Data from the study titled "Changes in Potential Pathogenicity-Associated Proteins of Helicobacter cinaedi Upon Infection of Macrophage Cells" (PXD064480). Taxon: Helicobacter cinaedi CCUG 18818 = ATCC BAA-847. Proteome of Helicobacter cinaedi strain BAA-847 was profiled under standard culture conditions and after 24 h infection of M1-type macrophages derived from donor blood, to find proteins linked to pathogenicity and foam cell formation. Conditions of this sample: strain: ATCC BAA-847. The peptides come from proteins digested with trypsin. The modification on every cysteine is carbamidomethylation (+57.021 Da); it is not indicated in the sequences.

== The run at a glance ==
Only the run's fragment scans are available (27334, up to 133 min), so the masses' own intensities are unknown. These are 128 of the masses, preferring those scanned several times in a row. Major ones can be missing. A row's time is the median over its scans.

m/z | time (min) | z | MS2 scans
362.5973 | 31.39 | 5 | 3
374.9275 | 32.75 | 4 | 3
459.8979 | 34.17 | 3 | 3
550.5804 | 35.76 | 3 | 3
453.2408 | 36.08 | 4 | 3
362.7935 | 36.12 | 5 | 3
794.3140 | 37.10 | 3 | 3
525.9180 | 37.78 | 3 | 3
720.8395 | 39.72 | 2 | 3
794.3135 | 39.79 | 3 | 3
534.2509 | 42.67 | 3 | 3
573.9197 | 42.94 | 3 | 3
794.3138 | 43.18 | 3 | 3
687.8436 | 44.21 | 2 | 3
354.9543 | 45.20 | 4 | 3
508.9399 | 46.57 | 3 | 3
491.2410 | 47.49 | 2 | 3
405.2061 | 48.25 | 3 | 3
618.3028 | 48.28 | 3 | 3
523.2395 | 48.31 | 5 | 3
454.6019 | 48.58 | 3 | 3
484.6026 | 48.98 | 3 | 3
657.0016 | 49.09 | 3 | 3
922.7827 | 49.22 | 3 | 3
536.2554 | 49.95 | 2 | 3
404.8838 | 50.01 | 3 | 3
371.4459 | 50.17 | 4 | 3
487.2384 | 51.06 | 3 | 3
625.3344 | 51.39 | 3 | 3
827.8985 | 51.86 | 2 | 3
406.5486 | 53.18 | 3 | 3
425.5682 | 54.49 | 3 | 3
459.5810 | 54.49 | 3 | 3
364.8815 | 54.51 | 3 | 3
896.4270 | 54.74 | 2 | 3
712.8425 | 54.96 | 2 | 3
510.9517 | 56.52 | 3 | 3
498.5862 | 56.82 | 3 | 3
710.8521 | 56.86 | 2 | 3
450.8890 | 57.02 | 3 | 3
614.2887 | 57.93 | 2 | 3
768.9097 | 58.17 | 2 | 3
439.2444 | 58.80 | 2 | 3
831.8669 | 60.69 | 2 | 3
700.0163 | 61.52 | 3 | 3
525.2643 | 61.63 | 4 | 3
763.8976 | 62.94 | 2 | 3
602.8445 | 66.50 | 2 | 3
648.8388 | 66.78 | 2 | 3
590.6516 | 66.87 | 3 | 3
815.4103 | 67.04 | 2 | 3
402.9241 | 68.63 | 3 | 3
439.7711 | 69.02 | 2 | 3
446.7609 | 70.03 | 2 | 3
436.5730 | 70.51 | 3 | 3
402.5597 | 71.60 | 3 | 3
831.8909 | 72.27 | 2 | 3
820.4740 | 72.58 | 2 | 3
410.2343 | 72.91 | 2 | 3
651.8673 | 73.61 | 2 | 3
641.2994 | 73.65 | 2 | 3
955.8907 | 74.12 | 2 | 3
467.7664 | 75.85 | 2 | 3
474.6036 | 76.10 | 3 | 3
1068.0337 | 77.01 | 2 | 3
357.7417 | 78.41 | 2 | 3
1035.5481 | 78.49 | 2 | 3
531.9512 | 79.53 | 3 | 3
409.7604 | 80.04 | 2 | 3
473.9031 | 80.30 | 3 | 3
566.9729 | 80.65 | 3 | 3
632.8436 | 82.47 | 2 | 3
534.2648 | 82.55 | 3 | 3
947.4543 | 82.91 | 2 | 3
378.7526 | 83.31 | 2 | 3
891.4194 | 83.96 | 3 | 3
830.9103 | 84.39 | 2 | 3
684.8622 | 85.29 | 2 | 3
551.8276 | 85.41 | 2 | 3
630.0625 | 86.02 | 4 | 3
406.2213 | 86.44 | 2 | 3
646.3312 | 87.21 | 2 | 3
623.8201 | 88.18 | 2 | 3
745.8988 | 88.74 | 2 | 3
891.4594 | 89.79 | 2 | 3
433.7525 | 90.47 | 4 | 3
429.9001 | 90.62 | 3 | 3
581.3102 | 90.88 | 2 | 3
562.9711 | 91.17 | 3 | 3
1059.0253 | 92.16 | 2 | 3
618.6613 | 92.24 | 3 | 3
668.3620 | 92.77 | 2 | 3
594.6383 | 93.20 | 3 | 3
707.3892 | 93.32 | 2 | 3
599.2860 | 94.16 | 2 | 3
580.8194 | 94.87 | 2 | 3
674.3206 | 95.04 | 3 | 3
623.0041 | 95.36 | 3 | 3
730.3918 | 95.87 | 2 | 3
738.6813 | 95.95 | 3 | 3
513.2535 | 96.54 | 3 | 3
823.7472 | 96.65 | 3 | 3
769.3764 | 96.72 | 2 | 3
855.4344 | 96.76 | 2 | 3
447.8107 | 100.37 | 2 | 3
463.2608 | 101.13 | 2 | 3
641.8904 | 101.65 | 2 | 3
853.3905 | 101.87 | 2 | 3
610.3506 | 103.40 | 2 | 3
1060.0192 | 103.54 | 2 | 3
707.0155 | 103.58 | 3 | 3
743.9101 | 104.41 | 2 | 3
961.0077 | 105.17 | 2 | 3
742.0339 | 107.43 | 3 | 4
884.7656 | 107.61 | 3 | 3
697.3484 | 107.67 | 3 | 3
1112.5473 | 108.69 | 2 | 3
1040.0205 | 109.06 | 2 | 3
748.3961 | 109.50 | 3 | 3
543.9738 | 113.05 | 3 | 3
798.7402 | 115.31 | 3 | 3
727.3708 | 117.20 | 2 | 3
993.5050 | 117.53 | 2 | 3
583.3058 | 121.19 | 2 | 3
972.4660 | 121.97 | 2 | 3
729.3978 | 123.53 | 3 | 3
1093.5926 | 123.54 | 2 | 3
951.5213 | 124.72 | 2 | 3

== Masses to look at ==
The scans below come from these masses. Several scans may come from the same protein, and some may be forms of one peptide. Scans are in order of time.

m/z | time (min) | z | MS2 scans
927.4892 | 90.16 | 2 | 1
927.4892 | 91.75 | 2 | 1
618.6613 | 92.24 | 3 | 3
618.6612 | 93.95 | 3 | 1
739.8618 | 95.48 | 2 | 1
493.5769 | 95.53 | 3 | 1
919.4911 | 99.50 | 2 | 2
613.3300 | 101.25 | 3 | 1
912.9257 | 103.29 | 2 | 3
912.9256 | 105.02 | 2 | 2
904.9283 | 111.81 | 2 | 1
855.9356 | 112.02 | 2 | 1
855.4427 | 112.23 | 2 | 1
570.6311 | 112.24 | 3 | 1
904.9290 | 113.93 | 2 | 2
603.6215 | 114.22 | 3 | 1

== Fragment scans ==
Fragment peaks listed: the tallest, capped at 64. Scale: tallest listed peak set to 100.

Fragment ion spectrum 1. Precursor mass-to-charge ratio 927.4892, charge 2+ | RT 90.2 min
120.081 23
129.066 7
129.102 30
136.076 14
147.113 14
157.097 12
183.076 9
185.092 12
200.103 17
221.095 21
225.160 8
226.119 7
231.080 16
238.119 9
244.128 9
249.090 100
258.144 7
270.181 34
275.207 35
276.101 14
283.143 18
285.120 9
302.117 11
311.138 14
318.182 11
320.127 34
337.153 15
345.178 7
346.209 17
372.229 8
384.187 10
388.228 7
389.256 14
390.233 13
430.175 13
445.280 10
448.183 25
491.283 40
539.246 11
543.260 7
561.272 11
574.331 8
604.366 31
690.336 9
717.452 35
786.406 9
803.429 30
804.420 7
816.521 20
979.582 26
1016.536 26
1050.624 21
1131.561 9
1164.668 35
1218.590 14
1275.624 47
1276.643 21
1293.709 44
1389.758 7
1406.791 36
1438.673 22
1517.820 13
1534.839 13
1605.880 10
Ranking:
1. M[Oxidation]TAQLENAYVLLTDKK 99%
Source protein: Chaperonin GroEL (groEL, A0AAI8QI73)
Fragment annotation: 129.102 y1-H2O, 136.076 immonium Y, 147.113 y1, 185.092 b2-CH4SO, 200.103 internal-AQ, 221.095 a2, 231.080 b2-H2O, 244.128 internal-DK, 249.090 b2, 275.207 y2, 302.117 b3-H2O, 320.127 b3, 345.178 internal-TDK, 372.229 y3-H2O, 384.187 b4-CH4SO, 390.233 y3, 430.175 b4-H2O, 448.183 b4, 491.283 y4, 543.260 b5-H2O, 561.272 b5, 574.331 y10-NH3++, 604.366 y5, 717.452 y6, 816.521 y7, 979.582 y8, 1050.624 y9, 1164.668 y10, 1293.709 y11, 1389.758 y12-NH3, 1406.791 y12, 1517.820 y13-NH3, 1534.839 y13, 1605.880 y14
Apparently also in the isolation window: VGLFYGSDGGVTQEVAQK, 2+, precursor 927.97. Ions: 157.097 b2, 270.181 b3, 346.209 y3, 445.280 y4, 803.429 y7, 1016.536 y10, 1131.561 y11, 1218.590 y12, 1275.624 y13, 1438.673 y14

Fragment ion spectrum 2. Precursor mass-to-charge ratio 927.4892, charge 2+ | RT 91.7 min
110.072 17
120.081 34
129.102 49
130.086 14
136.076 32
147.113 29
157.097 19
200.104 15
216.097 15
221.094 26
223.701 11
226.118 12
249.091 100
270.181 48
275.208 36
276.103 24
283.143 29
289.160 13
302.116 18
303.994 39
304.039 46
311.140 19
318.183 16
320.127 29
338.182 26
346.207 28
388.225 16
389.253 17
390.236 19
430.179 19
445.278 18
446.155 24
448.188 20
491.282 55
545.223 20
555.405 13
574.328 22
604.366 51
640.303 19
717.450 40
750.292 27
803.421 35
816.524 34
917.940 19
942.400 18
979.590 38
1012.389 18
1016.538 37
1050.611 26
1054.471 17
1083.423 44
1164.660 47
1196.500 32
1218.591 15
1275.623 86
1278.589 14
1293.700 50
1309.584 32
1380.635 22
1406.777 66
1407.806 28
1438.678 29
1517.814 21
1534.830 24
The same precursor as scan 1, but 2 min later. Shared peaks include scan 1's y6, y7, y8, y9, y10, y11, y12 and y13.
Ranking:
1. M[Oxidation]TAQLENAYVLLTDKK 99%
Source protein: Chaperonin GroEL (groEL, A0AAI8QI73)
Fragment annotation: 129.102 y1-H2O, 130.086 y1-NH3, 136.076 immonium Y, 147.113 y1, 200.104 internal-AQ, 221.094 a2, 249.091 b2, 275.208 y2, 302.116 b3-H2O, 320.127 b3, 390.236 y3, 430.179 b4-H2O, 448.188 b4, 491.282 y4, 574.328 y10-NH3++, 604.366 y5, 717.450 y6, 816.524 y7, 979.590 y8, 1050.611 y9, 1164.660 y10, 1293.700 y11, 1406.777 y12, 1517.814 y13-NH3, 1534.830 y13
Apparently also in the isolation window: VGLFYGSDGGVTQEVAQK, 2+, precursor 927.97. Ions: 157.097 b2, 270.181 b3, 346.207 y3, 445.278 y4, 803.421 y7, 1016.538 y10, 1218.591 y12, 1275.623 y13, 1438.678 y14

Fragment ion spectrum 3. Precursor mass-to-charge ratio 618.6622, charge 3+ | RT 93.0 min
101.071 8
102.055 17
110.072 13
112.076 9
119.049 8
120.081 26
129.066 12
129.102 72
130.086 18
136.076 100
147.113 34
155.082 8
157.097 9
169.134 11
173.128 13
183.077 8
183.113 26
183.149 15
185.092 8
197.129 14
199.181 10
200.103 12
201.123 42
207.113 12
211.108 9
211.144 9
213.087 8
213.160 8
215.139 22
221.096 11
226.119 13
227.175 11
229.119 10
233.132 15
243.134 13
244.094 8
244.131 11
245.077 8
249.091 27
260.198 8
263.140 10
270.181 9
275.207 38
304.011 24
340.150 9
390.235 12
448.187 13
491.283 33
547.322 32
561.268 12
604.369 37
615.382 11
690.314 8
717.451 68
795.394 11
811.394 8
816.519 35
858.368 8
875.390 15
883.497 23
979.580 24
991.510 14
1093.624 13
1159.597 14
The same neutral mass as scan 1, in a different charge state, but 3 min later. Shared peaks include that scan's y1, y2, y3, y4, y5, y6, y7 and y8.
Ranking:
1. M[Oxidation]TAQLENAYVLLTDKK 98%
Source protein: Chaperonin GroEL (groEL, A0AAI8QI73)
Fragment annotation: 101.071 immonium Q, 102.055 immonium E, 129.102 y1-H2O, 130.086 y1-NH3, 136.076 immonium Y, 147.113 y1, 185.092 b2-CH4SO, 197.129 internal-LT-H2O, 199.181 internal-LL-CO, 200.103 internal-AQ, 213.160 internal-VL, 215.139 internal-LT, 221.096 a2, 227.175 internal-LL, 243.134 internal-LE, 244.094 internal-EN, 244.131 internal-DK, 249.091 b2, 263.140 internal-YV, 275.207 y2, 390.235 y3, 448.187 b4, 491.283 y4, 561.268 b5, 604.369 y5, 690.314 b6, 717.451 y6, 811.394 b8-CH4SO, 816.519 y7, 858.368 b8-NH3, 875.390 b8, 979.580 y8

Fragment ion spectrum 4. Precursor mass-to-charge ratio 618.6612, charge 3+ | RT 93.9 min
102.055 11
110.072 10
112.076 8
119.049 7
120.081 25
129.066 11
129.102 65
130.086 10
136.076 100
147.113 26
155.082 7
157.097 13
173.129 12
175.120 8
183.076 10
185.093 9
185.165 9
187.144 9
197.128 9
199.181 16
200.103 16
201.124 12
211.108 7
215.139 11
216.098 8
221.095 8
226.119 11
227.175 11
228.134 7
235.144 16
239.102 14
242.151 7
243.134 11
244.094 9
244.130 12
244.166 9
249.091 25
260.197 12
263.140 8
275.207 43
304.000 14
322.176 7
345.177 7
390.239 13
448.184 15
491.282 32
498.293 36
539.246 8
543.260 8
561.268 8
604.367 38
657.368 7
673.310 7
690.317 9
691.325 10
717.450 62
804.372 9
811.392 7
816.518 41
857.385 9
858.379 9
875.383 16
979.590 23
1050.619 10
The same neutral mass as scan 1, in a different charge state, but 4 min later. Recurring here: that scan's y2, y3, y4, y5, y6, y7, y8 and y9.
Ranking:
1. M[Oxidation]TAQLENAYVLLTDKK 99%
Source protein: Chaperonin GroEL (groEL, A0AAI8QI73)
Fragment annotation: 102.055 immonium E, 129.102 y1-H2O, 130.086 y1-NH3, 136.076 immonium Y, 147.113 y1, 185.093 b2-CH4SO, 187.144 internal-LT-CO, 197.128 internal-LT-H2O, 199.181 internal-LL-CO, 200.103 internal-AQ, 215.139 internal-LT, 216.098 internal-EN-CO, 221.095 a2, 227.175 internal-LL, 235.144 internal-YV-CO, 242.151 internal-QL, 243.134 internal-LE, 244.094 internal-EN, 244.130 internal-DK, 249.091 b2, 263.140 internal-YV, 275.207 y2, 345.177 internal-TDK, 390.239 y3, 448.184 b4, 491.282 y4, 543.260 b5-H2O, 561.268 b5, 604.367 y5, 690.317 b6, 717.450 y6, 811.392 b8-CH4SO, 816.518 y7, 857.385 b8-H2O, 858.379 b8-NH3, 875.383 b8, 979.590 y8, 1050.619 y9

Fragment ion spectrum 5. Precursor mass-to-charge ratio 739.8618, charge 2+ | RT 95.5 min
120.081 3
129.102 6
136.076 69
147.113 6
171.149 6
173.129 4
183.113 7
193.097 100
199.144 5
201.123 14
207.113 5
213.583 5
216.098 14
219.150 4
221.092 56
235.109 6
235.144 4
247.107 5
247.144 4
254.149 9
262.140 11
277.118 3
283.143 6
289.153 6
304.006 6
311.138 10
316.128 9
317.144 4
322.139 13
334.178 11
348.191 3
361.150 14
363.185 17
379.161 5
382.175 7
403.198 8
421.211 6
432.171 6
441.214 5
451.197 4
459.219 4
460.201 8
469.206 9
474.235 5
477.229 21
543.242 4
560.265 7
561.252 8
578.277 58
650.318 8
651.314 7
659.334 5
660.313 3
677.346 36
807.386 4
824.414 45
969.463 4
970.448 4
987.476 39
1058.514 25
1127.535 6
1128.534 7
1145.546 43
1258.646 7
Ranking:
1. GYLSAYFVTNTDK 99%
Source protein: Chaperonin GroEL (groEL, A0AAI8QI73)
Fragment annotation: 120.081 immonium F, 129.102 y1-H2O, 136.076 immonium Y, 147.113 y1, 173.129 internal-LS-CO, 183.113 internal-LS-H2O, 193.097 a2, 201.123 internal-LS, 207.113 internal-AY-CO, 216.098 internal-TN, 219.150 internal-FV-CO, 221.092 b2, 235.109 internal-AY, 247.144 internal-FV, 262.140 y2, 283.143 internal-YF-CO, 311.138 internal-YF, 317.144 internal-TNT, 322.139 internal-SAY, 334.178 b3, 348.191 internal-FVT, 363.185 y3, 382.175 internal-AYF, 403.198 b4-H2O, 421.211 b4, 432.171 internal-TNTD, 459.219 y4-H2O, 460.201 y4-NH3, 469.206 internal-SAYF, 474.235 b5-H2O, 477.229 y4, 560.265 y5-H2O, 561.252 y5-NH3, 578.277 y5, 659.334 y6-H2O, 660.313 y6-NH3, 677.346 y6, 807.386 y7-NH3, 824.414 y7, 969.463 y8-H2O, 970.448 y8-NH3, 987.476 y8, 1058.514 y9, 1127.535 y10-H2O, 1128.534 y10-H2O 13C, 1145.546 y10

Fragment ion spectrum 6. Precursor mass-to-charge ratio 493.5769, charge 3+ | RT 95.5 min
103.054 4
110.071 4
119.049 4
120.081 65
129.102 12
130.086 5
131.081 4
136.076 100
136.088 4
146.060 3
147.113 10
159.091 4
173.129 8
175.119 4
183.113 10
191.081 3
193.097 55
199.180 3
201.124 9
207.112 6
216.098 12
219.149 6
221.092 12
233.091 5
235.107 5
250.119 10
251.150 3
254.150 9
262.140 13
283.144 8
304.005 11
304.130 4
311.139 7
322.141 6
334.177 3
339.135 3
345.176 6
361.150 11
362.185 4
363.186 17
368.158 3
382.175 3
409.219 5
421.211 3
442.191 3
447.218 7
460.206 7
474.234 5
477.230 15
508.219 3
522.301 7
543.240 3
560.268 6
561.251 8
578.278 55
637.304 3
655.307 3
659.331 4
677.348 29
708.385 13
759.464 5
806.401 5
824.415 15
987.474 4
The same neutral mass as scan 5, in a different charge state and at about the same time. The peaks in common include that scan's y1, y2, y3, y4, y5, y6, y7 and y8.
Ranking:
1. GYLSAYFVTNTDK 99%
Source protein: Chaperonin GroEL (groEL, A0AAI8QI73)
Fragment annotation: 120.081 immonium F, 129.102 y1-H2O, 130.086 y1-NH3, 136.076 immonium Y, 147.113 y1, 173.129 internal-LS-CO, 183.113 internal-LS-H2O, 193.097 a2, 201.124 internal-LS, 207.112 internal-AY-CO, 216.098 internal-TN, 221.092 b2, 235.107 internal-AY, 262.140 y2, 283.144 internal-YF-CO, 304.130 internal-SAY-H2O, 311.139 internal-YF, 322.141 internal-SAY, 334.177 b3, 345.176 y3-H2O, 363.186 y3, 382.175 internal-AYF, 421.211 b4, 460.206 y4-NH3, 474.234 b5-H2O, 477.230 y4, 560.268 y5-H2O, 561.251 y5-NH3, 578.278 y5, 637.304 b6-H2O, 655.307 b6, 659.331 y6-H2O, 677.348 y6, 806.401 y7-H2O, 824.415 y7, 987.474 y8

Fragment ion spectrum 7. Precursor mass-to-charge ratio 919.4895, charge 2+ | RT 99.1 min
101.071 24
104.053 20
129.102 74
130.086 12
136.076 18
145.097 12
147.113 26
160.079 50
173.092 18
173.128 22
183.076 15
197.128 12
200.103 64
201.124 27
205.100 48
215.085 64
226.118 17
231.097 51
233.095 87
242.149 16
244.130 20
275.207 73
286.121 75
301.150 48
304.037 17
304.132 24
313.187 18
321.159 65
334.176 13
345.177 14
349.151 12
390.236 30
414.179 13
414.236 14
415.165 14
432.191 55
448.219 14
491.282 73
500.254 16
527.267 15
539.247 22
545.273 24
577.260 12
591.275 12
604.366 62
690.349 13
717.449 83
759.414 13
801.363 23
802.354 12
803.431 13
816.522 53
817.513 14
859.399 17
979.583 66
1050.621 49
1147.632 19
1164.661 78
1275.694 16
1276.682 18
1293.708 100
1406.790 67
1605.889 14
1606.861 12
Against scan 4, the neutral mass is about 16.00 Da lighter. Recurring here: that scan's y2, y3, y4, y5, y6, y7, y8 and y9. Moved by the same mass: that scan's b2 to 233.095, b4 to 432.191, b5 to 545.273, b8 to 859.399.
Ranking:
1. MTAQLENAYVLLTDKK 99%
Source protein: Chaperonin GroEL (groEL, A0AAI8QI73)
Fragment annotation: 101.071 immonium Q, 104.053 immonium M, 129.102 y1-H2O, 130.086 y1-NH3, 136.076 immonium Y, 145.097 internal-TA-CO, 147.113 y1, 173.092 internal-TA, 200.103 internal-AQ, 205.100 a2, 215.085 b2-H2O, 233.095 b2, 242.149 internal-QL, 244.130 internal-DK, 275.207 y2, 286.121 b3-H2O, 301.150 internal-TAQ, 304.132 b3, 313.187 internal-AQL, 334.176 internal-AYV, 345.177 internal-TDK, 349.151 internal-NAY, 390.236 y3, 414.179 b4-H2O, 414.236 internal-TAQL, 415.165 b4-NH3, 432.191 b4, 448.219 internal-NAYV, 491.282 y4, 527.267 b5-H2O, 545.273 b5, 604.366 y5, 717.449 y6, 759.414 y13-NH3++, 816.522 y7, 859.399 b8, 979.583 y8, 1050.621 y9, 1147.632 y10-NH3, 1164.661 y10, 1275.694 y11-H2O, 1276.682 y11-NH3, 1293.708 y11, 1406.790 y12, 1605.889 y14

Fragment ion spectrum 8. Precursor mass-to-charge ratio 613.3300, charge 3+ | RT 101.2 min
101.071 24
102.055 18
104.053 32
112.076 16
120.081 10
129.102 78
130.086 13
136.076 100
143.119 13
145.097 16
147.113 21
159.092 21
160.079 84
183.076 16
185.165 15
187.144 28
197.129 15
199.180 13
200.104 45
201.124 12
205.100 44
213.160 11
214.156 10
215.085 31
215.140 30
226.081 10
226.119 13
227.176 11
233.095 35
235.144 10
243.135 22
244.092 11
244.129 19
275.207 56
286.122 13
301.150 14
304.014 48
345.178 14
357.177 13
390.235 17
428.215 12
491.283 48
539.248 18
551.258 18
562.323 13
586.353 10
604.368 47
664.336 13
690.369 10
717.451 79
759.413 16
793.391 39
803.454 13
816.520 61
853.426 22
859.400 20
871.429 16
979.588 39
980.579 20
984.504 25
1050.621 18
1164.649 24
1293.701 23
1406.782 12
The same neutral mass as scan 7, at another charge, but 2 min later. Shared peaks include that scan's y5, y6, y7, y8, y9, y10, y11 and y12.
Ranking:
1. MTAQLENAYVLLTDKK 99%
Source protein: Chaperonin GroEL (groEL, A0AAI8QI73)
Fragment annotation: 101.071 immonium Q, 102.055 immonium E, 104.053 immonium M, 129.102 y1-H2O, 130.086 y1-NH3, 136.076 immonium Y, 147.113 y1, 185.165 internal-VL-CO, 187.144 internal-LT-CO, 197.129 internal-LT-H2O, 199.180 internal-LL-CO, 200.104 internal-AQ, 205.100 a2, 213.160 internal-VL, 215.085 b2-H2O, 215.140 internal-LT, 226.081 internal-EN-H2O, 227.176 internal-LL, 233.095 b2, 243.135 internal-LE, 244.092 internal-EN, 244.129 internal-DK, 275.207 y2, 286.122 b3-H2O, 301.150 internal-TAQ, 345.178 internal-TDK, 357.177 internal-LEN, 390.235 y3, 428.215 internal-LENA, 491.283 y4, 586.353 y5-H2O, 604.368 y5, 717.451 y6, 759.413 y13-NH3++, 803.454 y14++, 816.520 y7, 859.400 b8, 979.588 y8, 1050.621 y9, 1164.649 y10, 1293.701 y11, 1406.782 y12

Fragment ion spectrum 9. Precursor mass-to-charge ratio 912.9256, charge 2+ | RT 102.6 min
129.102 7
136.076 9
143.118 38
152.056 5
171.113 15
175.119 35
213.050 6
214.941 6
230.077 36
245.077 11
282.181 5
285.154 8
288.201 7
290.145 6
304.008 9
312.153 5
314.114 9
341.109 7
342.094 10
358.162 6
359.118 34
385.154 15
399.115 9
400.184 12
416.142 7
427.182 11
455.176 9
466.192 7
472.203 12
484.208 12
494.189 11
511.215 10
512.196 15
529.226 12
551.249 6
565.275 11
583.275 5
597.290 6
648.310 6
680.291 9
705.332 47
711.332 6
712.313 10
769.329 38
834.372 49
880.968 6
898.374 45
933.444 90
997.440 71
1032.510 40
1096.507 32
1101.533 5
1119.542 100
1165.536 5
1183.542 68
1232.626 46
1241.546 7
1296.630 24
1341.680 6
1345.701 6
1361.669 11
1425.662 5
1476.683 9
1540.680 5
Ranking:
1. GINDELSVVEGM[Oxidation]QFDR 99%
Source protein: Chaperonin GroEL (groEL, A0AAI8QI73)
Fragment annotation: 143.118 a2, 171.113 b2, 175.119 y1, 230.077 internal-ND, 245.077 internal-DE, 285.154 b3, 290.145 y2, 341.109 internal-NDE-H2O, 358.162 internal-DEL, 359.118 internal-NDE, 400.184 b4, 472.203 internal-INDE, 511.215 b5-H2O, 512.196 b5-NH3, 529.226 b5, 565.275 y4, 583.275 y10-H2O++, 648.310 y5-CH4SO, 705.332 y6-CH4SO, 711.332 b7-H2O, 712.313 y5, 769.329 y6, 834.372 y7-CH4SO, 898.374 y7, 933.444 y8-CH4SO, 997.440 y8, 1032.510 y9-CH4SO, 1096.507 y9, 1119.542 y10-CH4SO, 1165.536 y10-H2O, 1183.542 y10, 1232.626 y11-CH4SO, 1296.630 y11, 1361.669 y12-CH4SO, 1425.662 y12, 1540.680 y13

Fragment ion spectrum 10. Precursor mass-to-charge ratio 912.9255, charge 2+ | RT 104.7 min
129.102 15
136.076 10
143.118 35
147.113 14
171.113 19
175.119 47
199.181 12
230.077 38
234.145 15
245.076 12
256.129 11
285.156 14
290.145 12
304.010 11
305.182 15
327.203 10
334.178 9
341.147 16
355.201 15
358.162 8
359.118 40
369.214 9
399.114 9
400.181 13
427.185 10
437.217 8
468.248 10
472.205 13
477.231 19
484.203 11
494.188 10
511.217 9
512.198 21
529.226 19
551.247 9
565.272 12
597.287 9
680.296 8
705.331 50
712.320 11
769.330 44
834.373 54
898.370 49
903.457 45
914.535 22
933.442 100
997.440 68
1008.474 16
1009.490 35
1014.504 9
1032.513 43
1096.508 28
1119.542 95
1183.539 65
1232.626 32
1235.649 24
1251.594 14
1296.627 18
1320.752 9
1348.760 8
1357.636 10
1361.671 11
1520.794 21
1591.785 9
The same precursor as scan 9, but 2 min later. The peaks in common include that scan's y2, y4, y6, y7, y8, y9, y10 and y11.
Ranking:
1. GINDELSVVEGM[Oxidation]QFDR 99%
Source protein: Chaperonin GroEL (groEL, A0AAI8QI73)
Fragment annotation: 143.118 a2, 171.113 b2, 175.119 y1, 285.156 b3, 290.145 y2, 358.162 internal-DEL, 359.118 internal-NDE, 400.181 b4, 437.217 y3, 472.205 internal-INDE, 511.217 b5-H2O, 512.198 b5-NH3, 529.226 b5, 565.272 y4, 705.331 y6-CH4SO, 769.330 y6, 834.373 y7-CH4SO, 898.370 y7, 933.442 y8-CH4SO, 997.440 y8, 1032.513 y9-CH4SO, 1096.508 y9, 1119.542 y10-CH4SO, 1183.539 y10, 1232.626 y11-CH4SO, 1296.627 y11, 1361.671 y12-CH4SO

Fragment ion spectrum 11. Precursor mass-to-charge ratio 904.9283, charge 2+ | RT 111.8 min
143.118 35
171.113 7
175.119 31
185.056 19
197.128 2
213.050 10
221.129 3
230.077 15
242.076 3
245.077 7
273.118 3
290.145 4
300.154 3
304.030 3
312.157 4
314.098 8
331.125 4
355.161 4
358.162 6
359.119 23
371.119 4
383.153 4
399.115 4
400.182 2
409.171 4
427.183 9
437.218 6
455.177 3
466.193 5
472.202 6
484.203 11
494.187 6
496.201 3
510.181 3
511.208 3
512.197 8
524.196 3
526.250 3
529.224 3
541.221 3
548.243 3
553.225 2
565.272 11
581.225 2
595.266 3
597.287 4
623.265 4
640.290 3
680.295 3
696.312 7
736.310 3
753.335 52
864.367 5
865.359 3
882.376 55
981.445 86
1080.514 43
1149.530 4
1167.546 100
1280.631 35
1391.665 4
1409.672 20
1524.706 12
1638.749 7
Relative to scan 10, this peptide measures about 15.99 Da lighter. The peaks in common include that scan's b2, b4, b5, y1, y2, y3 and y4. Moved by the same mass: that scan's y6 to 753.335, y7 to 882.376, y8 to 981.445, y9 to 1080.514, y10 to 1167.546.
Ranking:
1. GINDELSVVEGMQFDR 99%
Source protein: Chaperonin GroEL (groEL, A0AAI8QI73)
Fragment annotation: 143.118 a2, 171.113 b2, 175.119 y1, 230.077 internal-ND, 245.077 internal-DE, 273.118 y2-NH3, 290.145 y2, 358.162 internal-DEL, 359.119 internal-NDE, 383.153 b4-NH3, 400.182 b4, 437.218 y3, 472.202 internal-INDE, 512.197 b5-NH3, 529.224 b5, 548.243 y4-NH3, 565.272 y4, 696.312 y5, 736.310 y6-NH3, 753.335 y6, 864.367 y7-H2O, 882.376 y7, 981.445 y8, 1080.514 y9, 1149.530 y10-H2O, 1167.546 y10, 1280.631 y11, 1391.665 y12-H2O, 1409.672 y12, 1524.706 y13, 1638.749 y14

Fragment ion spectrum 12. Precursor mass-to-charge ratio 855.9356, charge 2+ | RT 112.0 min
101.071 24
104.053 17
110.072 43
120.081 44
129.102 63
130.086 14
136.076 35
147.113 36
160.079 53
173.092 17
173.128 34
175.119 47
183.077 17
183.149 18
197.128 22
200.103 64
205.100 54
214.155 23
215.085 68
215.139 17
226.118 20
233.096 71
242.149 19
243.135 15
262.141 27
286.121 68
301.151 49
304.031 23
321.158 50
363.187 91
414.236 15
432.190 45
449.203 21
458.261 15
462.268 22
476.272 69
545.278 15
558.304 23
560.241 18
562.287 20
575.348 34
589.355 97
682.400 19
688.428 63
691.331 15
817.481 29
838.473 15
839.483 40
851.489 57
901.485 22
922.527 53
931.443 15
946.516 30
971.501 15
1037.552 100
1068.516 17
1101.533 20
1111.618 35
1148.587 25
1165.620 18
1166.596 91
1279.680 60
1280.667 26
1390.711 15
Relative to scan 7, the neutral mass is about 127.11 Da lighter. The peaks in common include that scan's b2, b4, b5 and y1. Shifted by that mass: that scan's y10 to 1037.552 (y9 here), y11 to 1166.596 (y10 here), y12 to 1279.680 (y11 here).
Ranking:
1. MTAQLEN[Deamidated]AYVLLTDK 99%
Source protein: Chaperonin GroEL (groEL, A0AAI8QI73)
Fragment annotation: 101.071 immonium Q, 104.053 immonium M, 129.102 y1-H2O, 130.086 y1-NH3, 136.076 immonium Y, 147.113 y1, 173.092 internal-TA, 197.128 internal-LT-H2O, 200.103 internal-AQ, 205.100 a2, 214.155 internal-QL-CO, 215.085 b2-H2O, 215.139 internal-LT, 233.096 b2, 242.149 internal-QL, 243.135 internal-LE, 262.141 y2, 286.121 b3-H2O, 301.151 internal-TAQ, 363.187 y3, 414.236 internal-TAQL, 432.190 b4, 449.203 internal-N[Deamidated]AYV, 458.261 y4-H2O, 476.272 y4, 545.278 b5, 589.355 y5, 688.428 y6, 851.489 y7, 922.527 y8, 1037.552 y9, 1148.587 y10-H2O, 1166.596 y10, 1279.680 y11, 1390.711 y12-NH3

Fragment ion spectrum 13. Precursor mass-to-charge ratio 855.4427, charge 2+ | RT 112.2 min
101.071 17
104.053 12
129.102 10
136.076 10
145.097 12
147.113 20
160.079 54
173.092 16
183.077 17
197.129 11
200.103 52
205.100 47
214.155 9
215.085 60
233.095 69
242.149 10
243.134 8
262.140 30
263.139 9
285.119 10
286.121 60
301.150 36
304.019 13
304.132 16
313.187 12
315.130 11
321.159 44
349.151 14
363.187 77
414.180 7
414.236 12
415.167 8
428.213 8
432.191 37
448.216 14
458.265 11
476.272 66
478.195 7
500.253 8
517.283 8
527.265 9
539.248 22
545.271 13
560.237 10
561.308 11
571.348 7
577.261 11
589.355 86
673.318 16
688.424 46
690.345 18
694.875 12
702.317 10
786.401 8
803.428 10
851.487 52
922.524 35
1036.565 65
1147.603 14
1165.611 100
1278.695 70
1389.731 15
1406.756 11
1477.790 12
Relative to scan 12, the neutral mass is about 0.99 Da lighter. The peaks in common include that scan's y1, y2, y3, y4, y5, y6, y7 and y8. Moved by the same mass: that scan's y9 to 1036.565, y10 to 1165.611, y11 to 1278.695.
Ranking:
1. MTAQLENAYVLLTDK 99%
Source protein: Chaperonin GroEL (groEL, A0AAI8QI73)
Fragment annotation: 101.071 immonium Q, 104.053 immonium M, 129.102 y1-H2O, 136.076 immonium Y, 145.097 internal-TA-CO, 147.113 y1, 173.092 internal-TA, 200.103 internal-AQ, 205.100 a2, 214.155 internal-QL-CO, 215.085 b2-H2O, 233.095 b2, 242.149 internal-QL, 243.134 internal-LE, 262.140 y2, 263.139 internal-YV, 286.121 b3-H2O, 301.150 internal-TAQ, 304.132 b3, 313.187 internal-AQL, 315.130 internal-ENA, 349.151 internal-NAY, 363.187 y3, 414.180 b4-H2O, 414.236 internal-TAQL, 415.167 b4-NH3, 428.213 internal-LENA, 432.191 b4, 448.216 internal-NAYV, 458.265 y4-H2O, 476.272 y4, 478.195 internal-ENAY, 517.283 a5, 527.265 b5-H2O, 545.271 b5, 571.348 y5-H2O, 589.355 y5, 688.424 y6, 694.875 y12-H2O++, 851.487 y7, 922.524 y8, 1036.565 y9, 1147.603 y10-H2O, 1165.611 y10, 1278.695 y11, 1389.731 y12-NH3, 1406.756 y12, 1477.790 y13

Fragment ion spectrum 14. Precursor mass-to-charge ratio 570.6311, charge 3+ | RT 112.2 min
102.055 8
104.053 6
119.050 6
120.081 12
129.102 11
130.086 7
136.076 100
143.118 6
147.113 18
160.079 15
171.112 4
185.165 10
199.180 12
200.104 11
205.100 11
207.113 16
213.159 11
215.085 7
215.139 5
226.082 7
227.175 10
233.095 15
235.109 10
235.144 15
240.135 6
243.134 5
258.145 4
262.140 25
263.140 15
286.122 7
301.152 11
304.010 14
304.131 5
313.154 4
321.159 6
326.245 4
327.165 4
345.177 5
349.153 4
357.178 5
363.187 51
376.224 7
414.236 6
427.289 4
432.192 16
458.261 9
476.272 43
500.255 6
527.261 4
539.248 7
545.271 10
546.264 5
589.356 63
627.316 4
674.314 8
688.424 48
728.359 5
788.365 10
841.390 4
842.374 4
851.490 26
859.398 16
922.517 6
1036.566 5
The same neutral mass as scan 13, in a different charge state and at about the same time. The peaks in common include that scan's y2, y3, y4, y5, y6, y7, y8 and y9.
Ranking:
1. MTAQLENAYVLLTDK 99%
Source protein: Chaperonin GroEL (groEL, A0AAI8QI73)
Fragment annotation: 102.055 immonium E, 104.053 immonium M, 129.102 y1-H2O, 130.086 y1-NH3, 136.076 immonium Y, 147.113 y1, 185.165 internal-VL-CO, 199.180 internal-LL-CO, 200.104 internal-AQ, 205.100 a2, 207.113 internal-AY-CO, 213.159 internal-VL, 215.085 b2-H2O, 215.139 internal-LT, 227.175 internal-LL, 233.095 b2, 235.109 internal-AY, 235.144 internal-YV-CO, 243.134 internal-LE, 262.140 y2, 263.140 internal-YV, 286.122 b3-H2O, 301.152 internal-TAQ, 304.131 b3, 326.245 internal-VLL, 345.177 y3-H2O, 349.153 internal-NAY, 357.178 internal-LEN, 363.187 y3, 376.224 internal-YVL, 414.236 internal-TAQL, 427.289 internal-VLLT, 432.192 b4, 458.261 y4-H2O, 476.272 y4, 527.261 b5-H2O, 545.271 b5, 589.356 y5, 674.314 b6, 688.424 y6, 788.365 b7, 841.390 b8-H2O, 842.374 b8-NH3, 851.490 y7, 859.398 b8, 922.517 y8, 1036.566 y9

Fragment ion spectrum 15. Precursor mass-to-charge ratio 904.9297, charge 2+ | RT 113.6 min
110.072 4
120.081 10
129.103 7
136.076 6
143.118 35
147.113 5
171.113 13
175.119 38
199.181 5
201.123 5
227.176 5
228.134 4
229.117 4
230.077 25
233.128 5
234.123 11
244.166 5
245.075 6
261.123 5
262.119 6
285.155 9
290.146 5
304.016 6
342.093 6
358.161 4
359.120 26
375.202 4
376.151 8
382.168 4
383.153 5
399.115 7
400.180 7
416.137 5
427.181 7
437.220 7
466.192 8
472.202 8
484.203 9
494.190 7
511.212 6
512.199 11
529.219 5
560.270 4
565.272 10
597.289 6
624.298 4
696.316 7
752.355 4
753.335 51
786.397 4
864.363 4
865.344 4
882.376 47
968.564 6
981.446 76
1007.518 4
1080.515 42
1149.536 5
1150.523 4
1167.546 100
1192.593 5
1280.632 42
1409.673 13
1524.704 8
The same precursor as scan 11, but 2 min later. Recurring here: that scan's y6, y7, y8, y9, y10, y11, y12 and y13.
Ranking:
1. GINDELSVVEGMQFDR 99%
Source protein: Chaperonin GroEL (groEL, A0AAI8QI73)
Fragment annotation: 120.081 immonium F, 143.118 a2, 171.113 b2, 175.119 y1, 201.123 internal-LS, 228.134 internal-IN, 229.117 internal-VE, 230.077 internal-ND, 245.075 internal-DE, 285.155 b3, 290.146 y2, 358.161 internal-DEL, 359.120 internal-NDE, 382.168 b4-H2O, 383.153 b4-NH3, 400.180 b4, 472.202 internal-INDE, 511.212 b5-H2O, 512.199 b5-NH3, 565.272 y4, 624.298 b6-H2O, 696.316 y5, 753.335 y6, 864.363 y7-H2O, 865.344 y7-NH3, 882.376 y7, 981.446 y8, 1080.515 y9, 1149.536 y10-H2O, 1150.523 y10-NH3, 1167.546 y10, 1280.632 y11, 1409.673 y12, 1524.704 y13

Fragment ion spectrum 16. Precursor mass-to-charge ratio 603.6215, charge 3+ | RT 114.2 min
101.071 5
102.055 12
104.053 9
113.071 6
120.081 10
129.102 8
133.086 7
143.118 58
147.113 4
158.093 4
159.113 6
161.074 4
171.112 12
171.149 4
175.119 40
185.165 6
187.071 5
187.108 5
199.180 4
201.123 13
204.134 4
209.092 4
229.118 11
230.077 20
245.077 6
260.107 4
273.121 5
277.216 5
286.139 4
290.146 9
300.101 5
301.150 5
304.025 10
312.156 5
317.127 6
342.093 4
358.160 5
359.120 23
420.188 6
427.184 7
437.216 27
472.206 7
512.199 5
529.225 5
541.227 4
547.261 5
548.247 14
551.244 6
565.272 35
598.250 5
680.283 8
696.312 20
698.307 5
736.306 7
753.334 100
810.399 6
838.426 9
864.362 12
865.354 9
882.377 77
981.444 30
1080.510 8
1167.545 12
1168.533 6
The same neutral mass as scan 11, in a different charge state, but 2 min later. The peaks in common include scan 11's y3, y4, y5, y6, y7, y8, y9 and y10.
Ranking:
1. GINDELSVVEGMQFDR 99%
Source protein: Chaperonin GroEL (groEL, A0AAI8QI73)
Fragment annotation: 101.071 immonium Q, 102.055 immonium E, 104.053 immonium M, 120.081 immonium F, 143.118 a2, 158.093 y1-NH3, 159.113 internal-SV-CO, 171.112 b2, 175.119 y1, 187.071 internal-EG, 187.108 internal-SV, 201.123 internal-LS, 229.118 internal-VE, 230.077 internal-ND, 245.077 internal-DE, 260.107 internal-MQ, 273.121 y2-NH3, 286.139 internal-VEG, 290.146 y2, 317.127 internal-GMQ, 358.160 internal-DEL, 359.120 internal-NDE, 420.188 y3-NH3, 437.216 y3, 472.206 internal-INDE, 512.199 b5-NH3, 529.225 b5, 547.261 y4-H2O, 548.247 y4-NH3, 565.272 y4, 696.312 y5, 736.306 y6-NH3, 753.334 y6, 810.399 b8-H2O, 864.362 y7-H2O, 865.354 y7-NH3, 882.377 y7, 981.444 y8, 1080.510 y9, 1167.545 y10

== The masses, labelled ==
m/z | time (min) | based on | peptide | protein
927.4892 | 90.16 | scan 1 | M[Oxidation]TAQLENAYVLLTDKK | groEL
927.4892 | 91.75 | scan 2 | M[Oxidation]TAQLENAYVLLTDKK | groEL
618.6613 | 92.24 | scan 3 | M[Oxidation]TAQLENAYVLLTDKK | groEL
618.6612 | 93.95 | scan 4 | M[Oxidation]TAQLENAYVLLTDKK | groEL
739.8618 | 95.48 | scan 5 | GYLSAYFVTNTDK | groEL
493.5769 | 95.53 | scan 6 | GYLSAYFVTNTDK | groEL
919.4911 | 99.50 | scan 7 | MTAQLENAYVLLTDKK | groEL
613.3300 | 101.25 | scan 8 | MTAQLENAYVLLTDKK | groEL
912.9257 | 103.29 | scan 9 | GINDELSVVEGM[Oxidation]QFDR | groEL
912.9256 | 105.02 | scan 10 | GINDELSVVEGM[Oxidation]QFDR | groEL
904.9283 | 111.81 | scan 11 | GINDELSVVEGMQFDR | groEL
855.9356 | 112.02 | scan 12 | MTAQLEN[Deamidated]AYVLLTDK | groEL
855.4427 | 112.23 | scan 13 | MTAQLENAYVLLTDK | groEL
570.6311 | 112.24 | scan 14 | MTAQLENAYVLLTDK | groEL
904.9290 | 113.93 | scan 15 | GINDELSVVEGMQFDR | groEL
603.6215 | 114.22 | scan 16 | GINDELSVVEGMQFDR | groEL

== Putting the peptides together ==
- Scans 1, 2, 3, 4, 5, 6, 7, 8, 9, 10, 11, 12, 13, 14, 15 and 16: 4 peptides of Chaperonin GroEL (groEL, A0AAI8QI73). These scans cover residues 181-225 of its 547 residues.